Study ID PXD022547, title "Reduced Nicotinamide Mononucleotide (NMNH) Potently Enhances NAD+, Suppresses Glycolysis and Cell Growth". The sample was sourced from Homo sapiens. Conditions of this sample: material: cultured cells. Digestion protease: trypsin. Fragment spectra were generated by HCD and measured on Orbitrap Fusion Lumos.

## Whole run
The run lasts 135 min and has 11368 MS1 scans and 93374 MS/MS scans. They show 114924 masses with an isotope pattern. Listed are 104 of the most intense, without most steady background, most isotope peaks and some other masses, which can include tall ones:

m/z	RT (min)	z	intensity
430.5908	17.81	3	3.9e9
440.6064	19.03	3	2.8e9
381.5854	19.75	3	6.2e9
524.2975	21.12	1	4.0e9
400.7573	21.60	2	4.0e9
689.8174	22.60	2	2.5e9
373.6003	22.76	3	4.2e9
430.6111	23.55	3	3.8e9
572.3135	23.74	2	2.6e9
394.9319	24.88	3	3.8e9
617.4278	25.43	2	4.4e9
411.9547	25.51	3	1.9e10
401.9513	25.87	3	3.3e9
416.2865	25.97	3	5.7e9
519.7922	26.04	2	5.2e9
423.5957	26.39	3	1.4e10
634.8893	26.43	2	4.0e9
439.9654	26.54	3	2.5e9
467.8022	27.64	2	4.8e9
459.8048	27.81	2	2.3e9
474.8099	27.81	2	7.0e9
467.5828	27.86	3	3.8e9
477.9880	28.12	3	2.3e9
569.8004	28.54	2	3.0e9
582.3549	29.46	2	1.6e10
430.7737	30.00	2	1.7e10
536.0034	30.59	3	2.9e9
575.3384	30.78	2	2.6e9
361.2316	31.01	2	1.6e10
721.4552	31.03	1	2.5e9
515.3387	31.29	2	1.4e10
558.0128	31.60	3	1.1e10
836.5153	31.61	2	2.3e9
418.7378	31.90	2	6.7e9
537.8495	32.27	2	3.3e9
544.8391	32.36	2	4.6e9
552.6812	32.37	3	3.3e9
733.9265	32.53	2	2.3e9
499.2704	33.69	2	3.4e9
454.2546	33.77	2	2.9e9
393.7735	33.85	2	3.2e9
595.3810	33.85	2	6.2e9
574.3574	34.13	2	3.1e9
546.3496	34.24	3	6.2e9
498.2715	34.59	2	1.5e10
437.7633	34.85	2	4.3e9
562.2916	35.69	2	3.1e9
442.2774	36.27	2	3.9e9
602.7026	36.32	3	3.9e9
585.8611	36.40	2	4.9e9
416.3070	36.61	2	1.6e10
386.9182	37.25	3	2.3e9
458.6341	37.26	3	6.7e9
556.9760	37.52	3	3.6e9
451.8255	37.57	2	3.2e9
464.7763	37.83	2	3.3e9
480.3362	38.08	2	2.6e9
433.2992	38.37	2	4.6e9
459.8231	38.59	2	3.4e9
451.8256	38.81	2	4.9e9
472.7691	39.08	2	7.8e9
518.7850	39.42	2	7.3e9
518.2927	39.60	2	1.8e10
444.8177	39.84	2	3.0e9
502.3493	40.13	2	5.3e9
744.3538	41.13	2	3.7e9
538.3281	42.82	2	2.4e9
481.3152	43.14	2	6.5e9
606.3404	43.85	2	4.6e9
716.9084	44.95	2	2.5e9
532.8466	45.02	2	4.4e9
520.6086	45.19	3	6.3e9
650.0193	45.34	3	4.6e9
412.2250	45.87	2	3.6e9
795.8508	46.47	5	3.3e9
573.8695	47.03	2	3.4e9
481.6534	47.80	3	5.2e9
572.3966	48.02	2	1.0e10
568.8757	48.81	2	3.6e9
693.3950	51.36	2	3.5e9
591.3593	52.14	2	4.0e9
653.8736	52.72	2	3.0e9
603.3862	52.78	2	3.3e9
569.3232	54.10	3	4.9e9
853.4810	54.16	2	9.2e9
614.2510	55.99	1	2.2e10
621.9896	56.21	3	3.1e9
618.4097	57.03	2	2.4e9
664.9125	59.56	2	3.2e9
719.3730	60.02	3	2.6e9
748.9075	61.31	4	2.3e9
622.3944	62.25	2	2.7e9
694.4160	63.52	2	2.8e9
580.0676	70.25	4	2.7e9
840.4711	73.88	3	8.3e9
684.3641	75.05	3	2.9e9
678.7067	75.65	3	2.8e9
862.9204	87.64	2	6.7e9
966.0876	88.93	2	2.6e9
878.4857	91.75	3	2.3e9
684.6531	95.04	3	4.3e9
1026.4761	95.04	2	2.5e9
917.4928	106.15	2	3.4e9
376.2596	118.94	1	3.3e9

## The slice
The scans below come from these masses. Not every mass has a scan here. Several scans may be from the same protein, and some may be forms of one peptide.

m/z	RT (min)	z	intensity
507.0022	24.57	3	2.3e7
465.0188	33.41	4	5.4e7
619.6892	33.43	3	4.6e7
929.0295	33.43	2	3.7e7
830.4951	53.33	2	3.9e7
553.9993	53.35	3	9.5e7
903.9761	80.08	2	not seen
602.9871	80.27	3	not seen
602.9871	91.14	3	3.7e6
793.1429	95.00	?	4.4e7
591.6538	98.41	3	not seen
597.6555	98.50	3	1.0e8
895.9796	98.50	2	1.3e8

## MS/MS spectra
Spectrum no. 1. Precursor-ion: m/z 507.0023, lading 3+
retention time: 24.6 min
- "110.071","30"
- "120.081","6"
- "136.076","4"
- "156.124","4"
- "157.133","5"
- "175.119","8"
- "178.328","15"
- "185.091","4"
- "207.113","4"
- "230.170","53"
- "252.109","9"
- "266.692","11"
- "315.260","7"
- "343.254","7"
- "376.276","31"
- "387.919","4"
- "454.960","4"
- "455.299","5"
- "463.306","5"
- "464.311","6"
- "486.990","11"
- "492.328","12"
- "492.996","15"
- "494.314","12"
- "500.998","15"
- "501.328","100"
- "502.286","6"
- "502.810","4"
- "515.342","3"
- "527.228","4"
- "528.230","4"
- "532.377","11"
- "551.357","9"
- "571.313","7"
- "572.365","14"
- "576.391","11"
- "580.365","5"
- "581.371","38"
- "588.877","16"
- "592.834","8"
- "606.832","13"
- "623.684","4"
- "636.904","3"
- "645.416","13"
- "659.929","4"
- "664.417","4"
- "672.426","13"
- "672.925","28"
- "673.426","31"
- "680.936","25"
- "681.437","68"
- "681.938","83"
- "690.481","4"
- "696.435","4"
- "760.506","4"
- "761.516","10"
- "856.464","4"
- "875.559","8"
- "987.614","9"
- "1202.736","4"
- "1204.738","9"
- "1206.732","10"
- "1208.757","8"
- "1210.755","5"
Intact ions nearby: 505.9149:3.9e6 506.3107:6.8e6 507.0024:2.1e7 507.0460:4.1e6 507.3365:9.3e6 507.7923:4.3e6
Likeliest peptide: (+229.16)-IATK(+229.16)DRK(+229.16) (confidence 0.75)
What each peak is:
ion	m/z
tag ion	230.170
y2^2	266.692
a1	315.260
b1	343.254
y1	376.276
b5^2	494.314
precursor-H2O^3	500.998
precursor-NH3^3	501.328
b3	515.342
y2	532.377
b6^2	572.365
y6-NH3^2	580.365
y6^2	588.877
b5	987.614

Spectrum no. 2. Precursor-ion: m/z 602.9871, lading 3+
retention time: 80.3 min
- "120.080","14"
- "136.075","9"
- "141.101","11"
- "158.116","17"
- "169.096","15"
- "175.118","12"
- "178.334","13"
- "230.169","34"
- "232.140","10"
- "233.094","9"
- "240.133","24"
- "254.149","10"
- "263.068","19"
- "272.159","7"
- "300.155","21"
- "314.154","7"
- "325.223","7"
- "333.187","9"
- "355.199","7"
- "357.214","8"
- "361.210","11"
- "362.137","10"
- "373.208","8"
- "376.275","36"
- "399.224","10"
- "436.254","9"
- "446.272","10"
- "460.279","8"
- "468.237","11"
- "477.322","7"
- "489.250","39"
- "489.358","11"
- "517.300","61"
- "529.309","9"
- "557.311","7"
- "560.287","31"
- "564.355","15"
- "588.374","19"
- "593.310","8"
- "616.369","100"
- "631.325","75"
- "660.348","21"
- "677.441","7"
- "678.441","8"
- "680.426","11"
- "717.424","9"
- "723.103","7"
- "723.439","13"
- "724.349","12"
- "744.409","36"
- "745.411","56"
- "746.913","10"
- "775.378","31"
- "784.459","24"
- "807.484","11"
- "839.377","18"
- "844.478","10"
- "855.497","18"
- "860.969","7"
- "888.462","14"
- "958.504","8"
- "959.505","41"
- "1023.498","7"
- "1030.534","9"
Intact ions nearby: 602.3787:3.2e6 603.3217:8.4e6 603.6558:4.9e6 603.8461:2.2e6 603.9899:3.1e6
Likeliest peptide: (+229.16)-MVGVPAALDMM(+15.99)LTGR (confidence 0.80); alternatively (+229.16)-MVGVPAALDM(+15.99)MLTGR (confidence 0.15)
What each peak is (top candidate):
ion	m/z
y1	175.118
tag ion	230.169
y2	232.140
internal PAA	240.133
internal GVP	254.149
internal LTG	272.159
internal ALD	300.155
y3	333.187
b1	361.210
y4	446.272
b2	460.279
b3	517.300
y5-CH4SO	529.309
a4	588.374
y5	593.310
b4	616.369
y6-CH4SO	660.348
y6	724.349
y7-CH4SO	775.378
b6	784.459
y7	839.377
b7	855.497
y8-CH4SO	888.462
y9	1023.498
y10-CH4SO	1030.534

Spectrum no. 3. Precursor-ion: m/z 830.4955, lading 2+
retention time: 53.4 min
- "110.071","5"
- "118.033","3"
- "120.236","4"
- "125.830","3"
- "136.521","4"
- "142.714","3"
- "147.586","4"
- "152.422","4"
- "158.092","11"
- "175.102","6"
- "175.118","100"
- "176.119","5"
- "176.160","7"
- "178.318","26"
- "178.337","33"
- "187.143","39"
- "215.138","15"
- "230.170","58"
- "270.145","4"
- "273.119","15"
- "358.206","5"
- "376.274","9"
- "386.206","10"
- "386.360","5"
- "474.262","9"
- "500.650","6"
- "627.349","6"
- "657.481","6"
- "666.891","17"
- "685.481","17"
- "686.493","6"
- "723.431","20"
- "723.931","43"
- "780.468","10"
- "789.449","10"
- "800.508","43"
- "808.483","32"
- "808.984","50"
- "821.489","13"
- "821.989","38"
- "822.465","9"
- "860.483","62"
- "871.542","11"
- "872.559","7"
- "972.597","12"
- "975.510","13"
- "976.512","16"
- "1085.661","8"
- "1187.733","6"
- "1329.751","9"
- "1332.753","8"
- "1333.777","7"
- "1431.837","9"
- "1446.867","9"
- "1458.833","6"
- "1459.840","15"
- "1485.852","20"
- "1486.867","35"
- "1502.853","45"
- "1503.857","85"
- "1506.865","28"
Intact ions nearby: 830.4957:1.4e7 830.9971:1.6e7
Likeliest peptide: TILK(+229.16)DATLTALDR (confidence 0.99)
What each peak is:
ion	m/z
y1-NH3	158.092
y1	175.118
y1 M+1	176.119
a2	187.143
b2	215.138
tag ion	230.170
y2-NH3	273.119
y3-NH3	386.206
y4	474.262
a4	657.481
y10^2	666.891
b4	685.481
y11^2	723.431
y7	789.449
b5	800.508
precursor-H2O^2	821.489
precursor-NH3^2	821.989
y8	860.483
b6	871.542
b7	972.597
y9	975.510
y9 M+1	976.512
b8	1085.661
y10	1332.753
b12	1485.852
b12 M+1	1486.867

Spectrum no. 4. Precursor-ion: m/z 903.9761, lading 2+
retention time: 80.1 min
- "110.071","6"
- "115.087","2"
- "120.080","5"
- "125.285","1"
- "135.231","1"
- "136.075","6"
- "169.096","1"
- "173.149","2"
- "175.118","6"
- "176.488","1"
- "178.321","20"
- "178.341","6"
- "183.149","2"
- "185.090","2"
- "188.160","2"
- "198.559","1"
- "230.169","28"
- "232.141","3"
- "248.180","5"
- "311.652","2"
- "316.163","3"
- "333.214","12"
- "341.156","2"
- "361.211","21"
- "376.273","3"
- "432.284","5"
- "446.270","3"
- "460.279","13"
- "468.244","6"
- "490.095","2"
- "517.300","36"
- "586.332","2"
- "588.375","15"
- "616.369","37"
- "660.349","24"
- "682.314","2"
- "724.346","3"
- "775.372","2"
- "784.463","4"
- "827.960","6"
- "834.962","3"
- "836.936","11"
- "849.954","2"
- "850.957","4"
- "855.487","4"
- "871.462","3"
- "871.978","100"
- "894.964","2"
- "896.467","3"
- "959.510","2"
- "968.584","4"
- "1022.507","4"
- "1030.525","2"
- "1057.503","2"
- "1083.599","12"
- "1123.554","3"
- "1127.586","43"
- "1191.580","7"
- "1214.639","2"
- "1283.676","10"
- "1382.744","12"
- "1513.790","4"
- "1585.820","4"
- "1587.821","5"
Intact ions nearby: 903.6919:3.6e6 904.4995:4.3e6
Likeliest peptide: (+229.16)-MVGVPAALDMM(+15.99)LTGR (confidence 0.85); alternatively (+229.16)-MVGVPAALDM(+15.99)MLTGR (confidence 0.15)
What each peak is (top candidate):
ion	m/z
y1	175.118
tag ion	230.169
y2	232.141
y3-NH3	316.163
a1	333.214
b1	361.211
a2	432.284
y4	446.270
b2	460.279
internal PAALD	468.244
b3	517.300
a4	588.375
b4	616.369
y6-CH4SO	660.349
y6	724.346
y7-CH4SO	775.372
b6	784.463
b7	855.487
precursor-CH4SO^2	871.978
precursor-H2O^2	894.964
b8	968.584
b9	1083.599
y11-CH4SO	1127.586
y11	1191.580
b10	1214.639
y13-CH4SO	1283.676
y14-CH4SO	1382.744

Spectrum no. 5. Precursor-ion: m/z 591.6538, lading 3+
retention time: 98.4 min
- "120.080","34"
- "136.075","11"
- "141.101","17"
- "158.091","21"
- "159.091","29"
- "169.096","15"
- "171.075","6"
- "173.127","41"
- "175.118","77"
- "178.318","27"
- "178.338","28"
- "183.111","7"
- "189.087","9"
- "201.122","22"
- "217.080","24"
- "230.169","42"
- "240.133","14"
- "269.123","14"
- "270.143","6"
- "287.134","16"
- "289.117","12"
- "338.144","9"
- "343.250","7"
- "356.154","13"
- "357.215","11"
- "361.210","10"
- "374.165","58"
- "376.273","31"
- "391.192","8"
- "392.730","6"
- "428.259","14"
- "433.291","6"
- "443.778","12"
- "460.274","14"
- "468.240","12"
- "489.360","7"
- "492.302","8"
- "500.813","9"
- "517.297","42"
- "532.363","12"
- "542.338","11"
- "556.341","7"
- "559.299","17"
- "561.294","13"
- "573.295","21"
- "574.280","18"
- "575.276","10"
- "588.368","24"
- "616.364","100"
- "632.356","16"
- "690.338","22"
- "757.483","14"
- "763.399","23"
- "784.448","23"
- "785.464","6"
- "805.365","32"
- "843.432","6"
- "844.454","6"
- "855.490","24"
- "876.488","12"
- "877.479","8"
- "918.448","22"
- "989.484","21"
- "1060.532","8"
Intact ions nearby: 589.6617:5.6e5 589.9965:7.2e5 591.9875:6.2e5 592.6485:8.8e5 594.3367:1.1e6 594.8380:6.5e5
Compared with scan 4, the neutral mass is about 34.00 Da lighter. Shared peaks include scan 4's b1, b2, b3, b4, b6, b7 and y1. Moved by the same mass: that scan's y6 to 690.338.
Likeliest peptide: (+229.16)-MVGVPAALDMMLT(-18.01)GR (confidence 0.80)
What each peak is:
ion	m/z
y3^2	158.091
y1	175.118
tag ion	230.169
internal PAA	240.133
b1	361.210
y4	428.259
b2	460.274
internal PAALD	468.240
b3	517.297
y5	559.299
a4	588.368
b4	616.364
y6	690.338
b6	784.448
y7	805.365
b7	855.490
y8	918.448
y9	989.484

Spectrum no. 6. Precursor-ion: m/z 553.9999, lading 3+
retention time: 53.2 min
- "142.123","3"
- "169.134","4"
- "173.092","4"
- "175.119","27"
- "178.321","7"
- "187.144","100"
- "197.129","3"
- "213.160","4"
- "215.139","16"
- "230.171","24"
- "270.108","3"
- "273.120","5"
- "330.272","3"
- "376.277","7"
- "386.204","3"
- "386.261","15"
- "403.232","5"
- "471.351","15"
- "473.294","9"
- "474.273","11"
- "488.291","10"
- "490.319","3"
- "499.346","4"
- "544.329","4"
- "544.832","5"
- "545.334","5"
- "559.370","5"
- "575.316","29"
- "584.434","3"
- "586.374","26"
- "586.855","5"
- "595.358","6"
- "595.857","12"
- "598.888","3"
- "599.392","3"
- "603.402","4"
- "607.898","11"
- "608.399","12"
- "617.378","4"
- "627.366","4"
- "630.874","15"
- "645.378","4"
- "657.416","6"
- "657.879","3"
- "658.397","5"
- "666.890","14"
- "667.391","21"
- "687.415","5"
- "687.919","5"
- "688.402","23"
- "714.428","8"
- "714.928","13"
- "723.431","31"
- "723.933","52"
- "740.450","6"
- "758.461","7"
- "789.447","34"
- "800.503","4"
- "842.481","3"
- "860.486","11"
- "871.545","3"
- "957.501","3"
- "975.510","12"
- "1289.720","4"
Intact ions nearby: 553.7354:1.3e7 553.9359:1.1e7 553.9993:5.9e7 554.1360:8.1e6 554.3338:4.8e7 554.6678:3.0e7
Same neutral mass as scan 3, at another charge and at about the same time. The peaks in common include that scan's b6, y1, y4, y7, y8, y9, y10^2 and y11^2.
Likeliest peptide: TILK(+229.16)DATLTALDR (confidence 0.99)
What each peak is:
ion	m/z
internal AT	173.092
y1	175.119
a2	187.144
b2-H2O	197.129
b2	215.139
tag ion	230.171
y2-NH3	273.120
y3-NH3	386.204
y3	403.232
internal LK(+229.16)	471.351
internal K(+229.16)D	473.294
y4	474.273
internal K(+229.16)DA	544.329
y5	575.316
internal ILK(+229.16)	584.434
internal LK(+229.16)D	586.374
internal K(+229.16)DAT	645.378
internal LK(+229.16)DA	657.416
y10-H2O^2	657.879
y10^2	666.890
y10^2 M+1	667.391
y6	688.402
y11-H2O^2	714.428
y11-H2O^2 M+1	714.928
y11^2	723.431
y11^2 M+1	723.933
y7	789.447
b5	800.503
y8-H2O	842.481
y8	860.486
b6	871.545
y9-H2O	957.501
y9	975.510

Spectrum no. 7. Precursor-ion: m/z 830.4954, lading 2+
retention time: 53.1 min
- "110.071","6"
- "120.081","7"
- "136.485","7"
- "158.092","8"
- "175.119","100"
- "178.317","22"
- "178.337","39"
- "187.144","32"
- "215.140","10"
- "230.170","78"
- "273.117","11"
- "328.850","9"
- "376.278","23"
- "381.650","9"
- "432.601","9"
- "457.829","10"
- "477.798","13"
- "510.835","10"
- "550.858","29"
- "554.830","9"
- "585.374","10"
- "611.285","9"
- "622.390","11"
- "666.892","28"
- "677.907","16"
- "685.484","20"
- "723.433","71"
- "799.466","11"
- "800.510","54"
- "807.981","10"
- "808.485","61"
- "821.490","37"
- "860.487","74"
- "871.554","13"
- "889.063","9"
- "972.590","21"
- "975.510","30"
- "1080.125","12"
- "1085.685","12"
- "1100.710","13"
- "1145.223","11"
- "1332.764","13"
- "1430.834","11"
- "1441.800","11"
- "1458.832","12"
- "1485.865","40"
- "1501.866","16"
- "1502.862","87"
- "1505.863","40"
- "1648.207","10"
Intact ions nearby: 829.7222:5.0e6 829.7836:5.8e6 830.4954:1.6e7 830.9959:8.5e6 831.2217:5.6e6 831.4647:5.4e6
Same precursor as scan 3 and at about the same time. Recurring here: scan 3's b8, b12, y1, y8, y9, y10, y10^2 and y11^2.
Likeliest peptide: TILK(+229.16)DATLTALDR (confidence 0.99)
What each peak is:
ion	m/z
y1-NH3	158.092
y1	175.119
a2	187.144
b2	215.140
tag ion	230.170
y2-NH3	273.117
b7-H2O^2	477.798
y10^2	666.892
b4	685.484
y11^2	723.433
b5	800.510
precursor-H2O^2	821.490
y8	860.487
b6	871.554
b7	972.590
y9	975.510
b8	1085.685
y10	1332.764
b12	1485.865

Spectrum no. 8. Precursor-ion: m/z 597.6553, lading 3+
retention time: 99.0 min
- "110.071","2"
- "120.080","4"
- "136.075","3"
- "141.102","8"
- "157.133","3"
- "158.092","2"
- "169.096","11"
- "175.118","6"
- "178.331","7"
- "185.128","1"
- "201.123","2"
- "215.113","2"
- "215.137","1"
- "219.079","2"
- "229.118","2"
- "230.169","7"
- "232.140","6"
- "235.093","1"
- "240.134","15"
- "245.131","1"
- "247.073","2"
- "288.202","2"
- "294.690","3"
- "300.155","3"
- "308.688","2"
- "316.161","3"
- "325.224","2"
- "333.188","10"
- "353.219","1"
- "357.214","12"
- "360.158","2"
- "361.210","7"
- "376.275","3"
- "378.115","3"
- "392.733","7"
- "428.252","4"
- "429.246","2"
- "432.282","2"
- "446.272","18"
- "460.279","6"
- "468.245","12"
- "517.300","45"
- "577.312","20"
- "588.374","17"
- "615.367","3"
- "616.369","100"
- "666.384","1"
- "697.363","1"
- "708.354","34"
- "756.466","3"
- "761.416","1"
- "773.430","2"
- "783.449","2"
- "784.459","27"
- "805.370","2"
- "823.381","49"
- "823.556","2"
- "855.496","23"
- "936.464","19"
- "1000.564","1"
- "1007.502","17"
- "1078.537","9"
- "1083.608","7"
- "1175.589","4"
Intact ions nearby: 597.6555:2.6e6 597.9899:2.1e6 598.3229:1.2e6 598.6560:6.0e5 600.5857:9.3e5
Against scan 4, the neutral mass is about 15.99 Da lighter. The peaks in common include that scan's b3, b4, b6, b7, b9, y1, y2 and y4. Shifted by that mass: scan 4's y6 to 708.354, y11 to 1175.589.
Likeliest peptide: (+229.16)-MVGVPAALDMMLTGR (confidence 0.99)
What each peak is:
ion	m/z
internal PA-CO	141.102
internal AL-CO	157.133
y1-NH3	158.092
internal PA	169.096
y1	175.118
internal AL	185.128
internal LD-CO	201.123
y2-NH3	215.113
internal LT	215.137
internal DM-CO	219.079
internal LD	229.118
tag ion	230.169
y2	232.140
internal PAA	240.134
internal ML	245.131
internal DM	247.073
internal ALD	300.155
y3-NH3	316.161
y3	333.188
internal VGVP	353.219
internal LDM	360.158
b1	361.210
internal DMM	378.115
y4-NH3	429.246
a2	432.282
y4	446.272
b2	460.279
internal PAALD	468.245
b3	517.300
y5	577.312
a4	588.374
b4	616.369
y6	708.354
a6	756.466
b6	784.459
y7-H2O	805.370
y7	823.381
b7	855.496
y8	936.464
y9	1007.502
y10	1078.537
b9	1083.608
y11	1175.589

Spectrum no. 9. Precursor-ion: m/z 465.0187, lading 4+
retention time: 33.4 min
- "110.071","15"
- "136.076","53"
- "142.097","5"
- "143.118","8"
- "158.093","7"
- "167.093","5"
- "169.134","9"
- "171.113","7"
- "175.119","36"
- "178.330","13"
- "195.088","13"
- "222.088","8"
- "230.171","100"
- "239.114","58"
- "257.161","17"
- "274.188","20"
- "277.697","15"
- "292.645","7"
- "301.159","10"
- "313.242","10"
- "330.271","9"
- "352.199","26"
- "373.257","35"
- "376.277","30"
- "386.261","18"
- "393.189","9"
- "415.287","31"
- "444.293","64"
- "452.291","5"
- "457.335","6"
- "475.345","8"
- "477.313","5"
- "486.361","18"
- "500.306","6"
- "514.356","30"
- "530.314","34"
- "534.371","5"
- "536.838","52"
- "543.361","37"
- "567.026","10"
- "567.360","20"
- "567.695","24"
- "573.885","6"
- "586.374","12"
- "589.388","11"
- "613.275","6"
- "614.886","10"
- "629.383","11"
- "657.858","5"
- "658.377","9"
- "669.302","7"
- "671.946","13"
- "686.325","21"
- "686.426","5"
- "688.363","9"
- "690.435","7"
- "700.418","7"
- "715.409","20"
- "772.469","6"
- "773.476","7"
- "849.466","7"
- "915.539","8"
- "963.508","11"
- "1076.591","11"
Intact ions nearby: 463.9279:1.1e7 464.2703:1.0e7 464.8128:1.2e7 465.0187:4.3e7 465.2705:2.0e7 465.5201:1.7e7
Likeliest peptide: THINYGVK(+229.16)GDVAVVR (confidence 0.99)
What each peak is:
ion	m/z
imm(H)	110.071
imm(Y)	136.076
internal VA-CO	143.118
y1-NH3	158.093
internal VA	171.113
y1	175.119
tag ion	230.171
b2	239.114
y2-NH3	257.161
y2	274.188
b3	352.199
y3	373.257
internal K(+229.16)G	415.287
y4	444.293
internal VK(+229.16)	457.335
internal GVK(+229.16)	514.356
internal K(+229.16)GD	530.314
y8^2	536.838
y5	543.361
y9^2	586.374
y10^2	614.886
internal VK(+229.16)GD	629.383
b10^2	657.858
b6-NH3	669.302
b6	686.325
y7	715.409

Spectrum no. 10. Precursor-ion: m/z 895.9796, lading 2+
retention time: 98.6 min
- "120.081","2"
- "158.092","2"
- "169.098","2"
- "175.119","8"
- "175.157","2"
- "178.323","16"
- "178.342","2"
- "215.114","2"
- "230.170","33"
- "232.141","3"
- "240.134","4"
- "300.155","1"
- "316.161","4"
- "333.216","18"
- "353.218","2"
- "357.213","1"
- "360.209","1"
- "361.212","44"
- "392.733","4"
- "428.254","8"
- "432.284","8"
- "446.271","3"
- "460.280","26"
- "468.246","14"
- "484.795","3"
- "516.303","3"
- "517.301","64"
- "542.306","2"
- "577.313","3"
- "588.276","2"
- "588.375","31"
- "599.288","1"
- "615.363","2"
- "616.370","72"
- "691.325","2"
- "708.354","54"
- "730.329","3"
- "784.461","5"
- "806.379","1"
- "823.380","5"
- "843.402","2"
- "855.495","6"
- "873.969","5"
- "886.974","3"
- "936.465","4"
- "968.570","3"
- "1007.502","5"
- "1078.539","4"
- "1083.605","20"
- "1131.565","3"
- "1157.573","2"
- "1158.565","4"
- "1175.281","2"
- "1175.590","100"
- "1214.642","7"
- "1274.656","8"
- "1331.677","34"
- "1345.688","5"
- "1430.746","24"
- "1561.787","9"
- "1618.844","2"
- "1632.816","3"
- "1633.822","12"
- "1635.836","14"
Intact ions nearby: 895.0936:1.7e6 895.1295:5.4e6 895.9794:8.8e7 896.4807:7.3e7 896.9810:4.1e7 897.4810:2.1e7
Same neutral mass as scan 8, at another charge and at about the same time. The peaks in common include scan 8's y4, y5, y6, y7, y8, y9, y10 and y11.
Likeliest peptide: (+229.16)-MVGVPAALDMMLTGR (confidence 0.99)
What each peak is:
ion	m/z
y1-NH3	158.092
internal PA	169.098
y1	175.119
y2-NH3	215.114
tag ion	230.170
y2	232.141
internal PAA	240.134
internal ALD	300.155
y3-NH3	316.161
a1	333.216
internal VGVP	353.218
b1	361.212
a2	432.284
y4	446.271
b2	460.280
internal PAALD	468.246
b3	517.301
y5	577.313
a4	588.375
internal PAALDM	599.288
b4	616.370
y6-NH3	691.325
y6	708.354
b6	784.461
y7	823.380
b7	855.495
precursor-H2O^2	886.974
y8	936.465
y9	1007.502
y10	1078.539
b9	1083.605
y11-H2O	1157.573
y11-NH3	1158.565
y11	1175.590
b10	1214.642
y12	1274.656
y13	1331.677
b11	1345.688
y14	1430.746

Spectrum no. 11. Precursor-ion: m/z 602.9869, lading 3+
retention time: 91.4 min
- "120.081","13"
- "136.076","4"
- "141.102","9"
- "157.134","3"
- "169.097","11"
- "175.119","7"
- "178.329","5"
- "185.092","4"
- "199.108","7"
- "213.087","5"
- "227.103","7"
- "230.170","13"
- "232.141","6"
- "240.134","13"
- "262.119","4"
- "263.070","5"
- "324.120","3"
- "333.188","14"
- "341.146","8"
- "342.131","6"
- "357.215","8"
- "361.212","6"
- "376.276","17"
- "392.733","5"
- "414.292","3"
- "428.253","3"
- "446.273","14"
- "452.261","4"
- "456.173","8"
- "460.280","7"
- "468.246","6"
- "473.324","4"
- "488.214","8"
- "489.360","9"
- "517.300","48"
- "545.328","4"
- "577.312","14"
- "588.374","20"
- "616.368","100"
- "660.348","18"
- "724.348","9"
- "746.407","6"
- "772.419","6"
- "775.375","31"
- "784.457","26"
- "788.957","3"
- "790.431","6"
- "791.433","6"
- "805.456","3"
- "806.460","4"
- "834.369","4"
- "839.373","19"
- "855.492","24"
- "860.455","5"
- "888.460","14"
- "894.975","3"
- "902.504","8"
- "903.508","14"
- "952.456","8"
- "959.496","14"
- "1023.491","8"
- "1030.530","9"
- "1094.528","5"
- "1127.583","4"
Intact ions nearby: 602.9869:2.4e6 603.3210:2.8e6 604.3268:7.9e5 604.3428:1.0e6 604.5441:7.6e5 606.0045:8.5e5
Same neutral mass as scan 4, in a different charge state, but 11 min later. A modification may sit on another residue here, which would move the fragments between the two sites. Shared peaks include that scan's b3, b4, b6, b7, y1, y2, y4 and y6.
Likeliest peptide: (+229.16)-MVGVPAALDM(+15.99)MLTGR (confidence 0.95)
What each peak is:
ion	m/z
internal PA-CO	141.102
internal PA	169.097
y1	175.119
tag ion	230.170
y2	232.141
internal PAA	240.134
internal DM(+15.99)	263.070
y3	333.188
b1	361.212
y4	446.273
b2	460.280
internal PAALD	468.246
b3	517.300
y5	577.312
a4	588.374
b4	616.368
y6-CH4SO	660.348
y6	724.348
y7-CH4SO	775.375
b6	784.457
y7	839.373
b7	855.492
y8-CH4SO	888.460
y8	952.456
y9-CH4SO	959.496
y9	1023.491
y10-CH4SO	1030.530
y10	1094.528
y11-CH4SO	1127.583
Apparently also in the isolation window: (+229.16)-ALMTGSLPGFVDVIR (3+), giving b2 414.292, b3 545.328, b6 790.431, y7 805.456, y8 902.504

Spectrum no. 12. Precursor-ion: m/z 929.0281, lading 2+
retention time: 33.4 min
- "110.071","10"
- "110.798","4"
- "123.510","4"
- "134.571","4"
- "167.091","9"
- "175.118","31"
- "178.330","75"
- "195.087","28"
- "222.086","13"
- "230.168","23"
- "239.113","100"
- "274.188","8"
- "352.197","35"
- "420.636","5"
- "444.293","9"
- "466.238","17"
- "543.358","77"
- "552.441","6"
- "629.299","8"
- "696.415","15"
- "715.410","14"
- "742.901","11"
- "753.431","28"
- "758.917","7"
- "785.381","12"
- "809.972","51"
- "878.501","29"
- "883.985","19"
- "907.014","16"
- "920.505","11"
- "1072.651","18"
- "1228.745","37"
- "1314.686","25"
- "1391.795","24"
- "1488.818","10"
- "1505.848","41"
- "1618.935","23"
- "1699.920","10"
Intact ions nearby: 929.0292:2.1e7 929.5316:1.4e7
The same neutral mass as scan 9, at another charge and at about the same time. The peaks in common include that scan's b2, b3, y1, y2, y4, y5 and y7.
Likeliest peptide: THINYGVK(+229.16)GDVAVVR (confidence 0.99)
What each peak is:
ion	m/z
imm(H)	110.071
y1	175.118
tag ion	230.168
b2	239.113
y2	274.188
b3	352.197
y4	444.293
b4	466.238
y5	543.358
b5	629.299
y11^2	696.415
y7	715.410
b12^2	742.901
y12^2	753.431
b7	785.381
y13^2	809.972
y14^2	878.501
precursor-NH3^2	920.505
y8	1072.651
y10	1228.745
b10	1314.686
y11	1391.795
y12-NH3	1488.818
y12	1505.848
y13	1618.935

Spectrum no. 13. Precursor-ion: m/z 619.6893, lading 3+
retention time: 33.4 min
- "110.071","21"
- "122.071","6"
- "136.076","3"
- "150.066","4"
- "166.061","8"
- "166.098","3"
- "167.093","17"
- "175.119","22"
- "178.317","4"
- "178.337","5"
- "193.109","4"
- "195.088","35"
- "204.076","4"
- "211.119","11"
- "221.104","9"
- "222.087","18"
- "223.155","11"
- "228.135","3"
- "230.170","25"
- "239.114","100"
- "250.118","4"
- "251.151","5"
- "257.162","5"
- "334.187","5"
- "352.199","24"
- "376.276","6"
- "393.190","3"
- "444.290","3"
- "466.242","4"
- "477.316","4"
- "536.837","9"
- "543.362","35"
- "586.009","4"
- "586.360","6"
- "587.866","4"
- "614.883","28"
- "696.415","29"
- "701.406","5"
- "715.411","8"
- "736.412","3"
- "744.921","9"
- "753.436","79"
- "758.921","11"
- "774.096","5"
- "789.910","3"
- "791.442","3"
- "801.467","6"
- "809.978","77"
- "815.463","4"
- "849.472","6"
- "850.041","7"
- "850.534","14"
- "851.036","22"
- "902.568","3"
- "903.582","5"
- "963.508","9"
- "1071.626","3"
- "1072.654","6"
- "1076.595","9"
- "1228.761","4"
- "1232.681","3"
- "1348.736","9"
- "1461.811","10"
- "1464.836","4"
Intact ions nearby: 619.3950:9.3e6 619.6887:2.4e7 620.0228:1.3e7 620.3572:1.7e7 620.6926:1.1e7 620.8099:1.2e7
Same neutral mass as scan 9, at another charge and at about the same time. The peaks in common include scan 9's b2, b3, y1, y4, y5, y7, y8^2 and y10^2.
Likeliest peptide: THINYGVK(+229.16)GDVAVVR (confidence 0.99)
What each peak is:
ion	m/z
imm(H)	110.071
imm(Y)	136.076
y1	175.119
a2	211.119
b2-H2O	221.104
internal HI-CO	223.155
internal IN	228.135
tag ion	230.170
b2	239.114
internal HI	251.151
y2-NH3	257.162
b3-H2O	334.187
b3	352.199
y4	444.290
b4	466.242
y8^2	536.837
y5	543.362
y14^3	586.009
y10^2	614.883
y11^2	696.415
y7	715.411
y12-NH3^2	744.921
y12^2	753.436
y13-NH3^2	801.467
y13^2	809.978
y10	1228.761

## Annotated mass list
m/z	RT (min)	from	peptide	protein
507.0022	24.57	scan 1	(+229.16)-IATK(+229.16)DRK(+229.16) (uncertain)	HADHA, if the peptide is right
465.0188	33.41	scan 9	THINYGVK(+229.16)GDVAVVR	HADHA
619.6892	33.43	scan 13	THINYGVK(+229.16)GDVAVVR	HADHA
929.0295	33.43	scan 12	THINYGVK(+229.16)GDVAVVR	HADHA
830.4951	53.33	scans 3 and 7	TILK(+229.16)DATLTALDR	HADHA
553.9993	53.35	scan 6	TILK(+229.16)DATLTALDR	HADHA
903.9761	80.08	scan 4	(+229.16)-MVGVPAALDMM(+15.99)LTGR (site uncertain)	HADHA
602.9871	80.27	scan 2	(+229.16)-MVGVPAALDMM(+15.99)LTGR (site uncertain)	HADHA
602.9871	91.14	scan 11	(+229.16)-MVGVPAALDM(+15.99)MLTGR	HADHA
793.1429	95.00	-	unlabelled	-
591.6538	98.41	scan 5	(+229.16)-MVGVPAALDMMLT(-18.01)GR (uncertain)	HADHA, if the peptide is right
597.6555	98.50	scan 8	(+229.16)-MVGVPAALDMMLTGR	HADHA
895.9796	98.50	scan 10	(+229.16)-MVGVPAALDMMLTGR	HADHA

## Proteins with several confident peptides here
- Scans 2, 3, 4, 6, 7, 8, 9, 10, 11, 12 and 13: 3 peptides of Trifunctional enzyme subunit alpha, mitochondrial (HADHA, P40939). These scans cover residues 39-53, 191-205 and 387-399 of its 763 residues. Scans 1 and 5 may belong here too.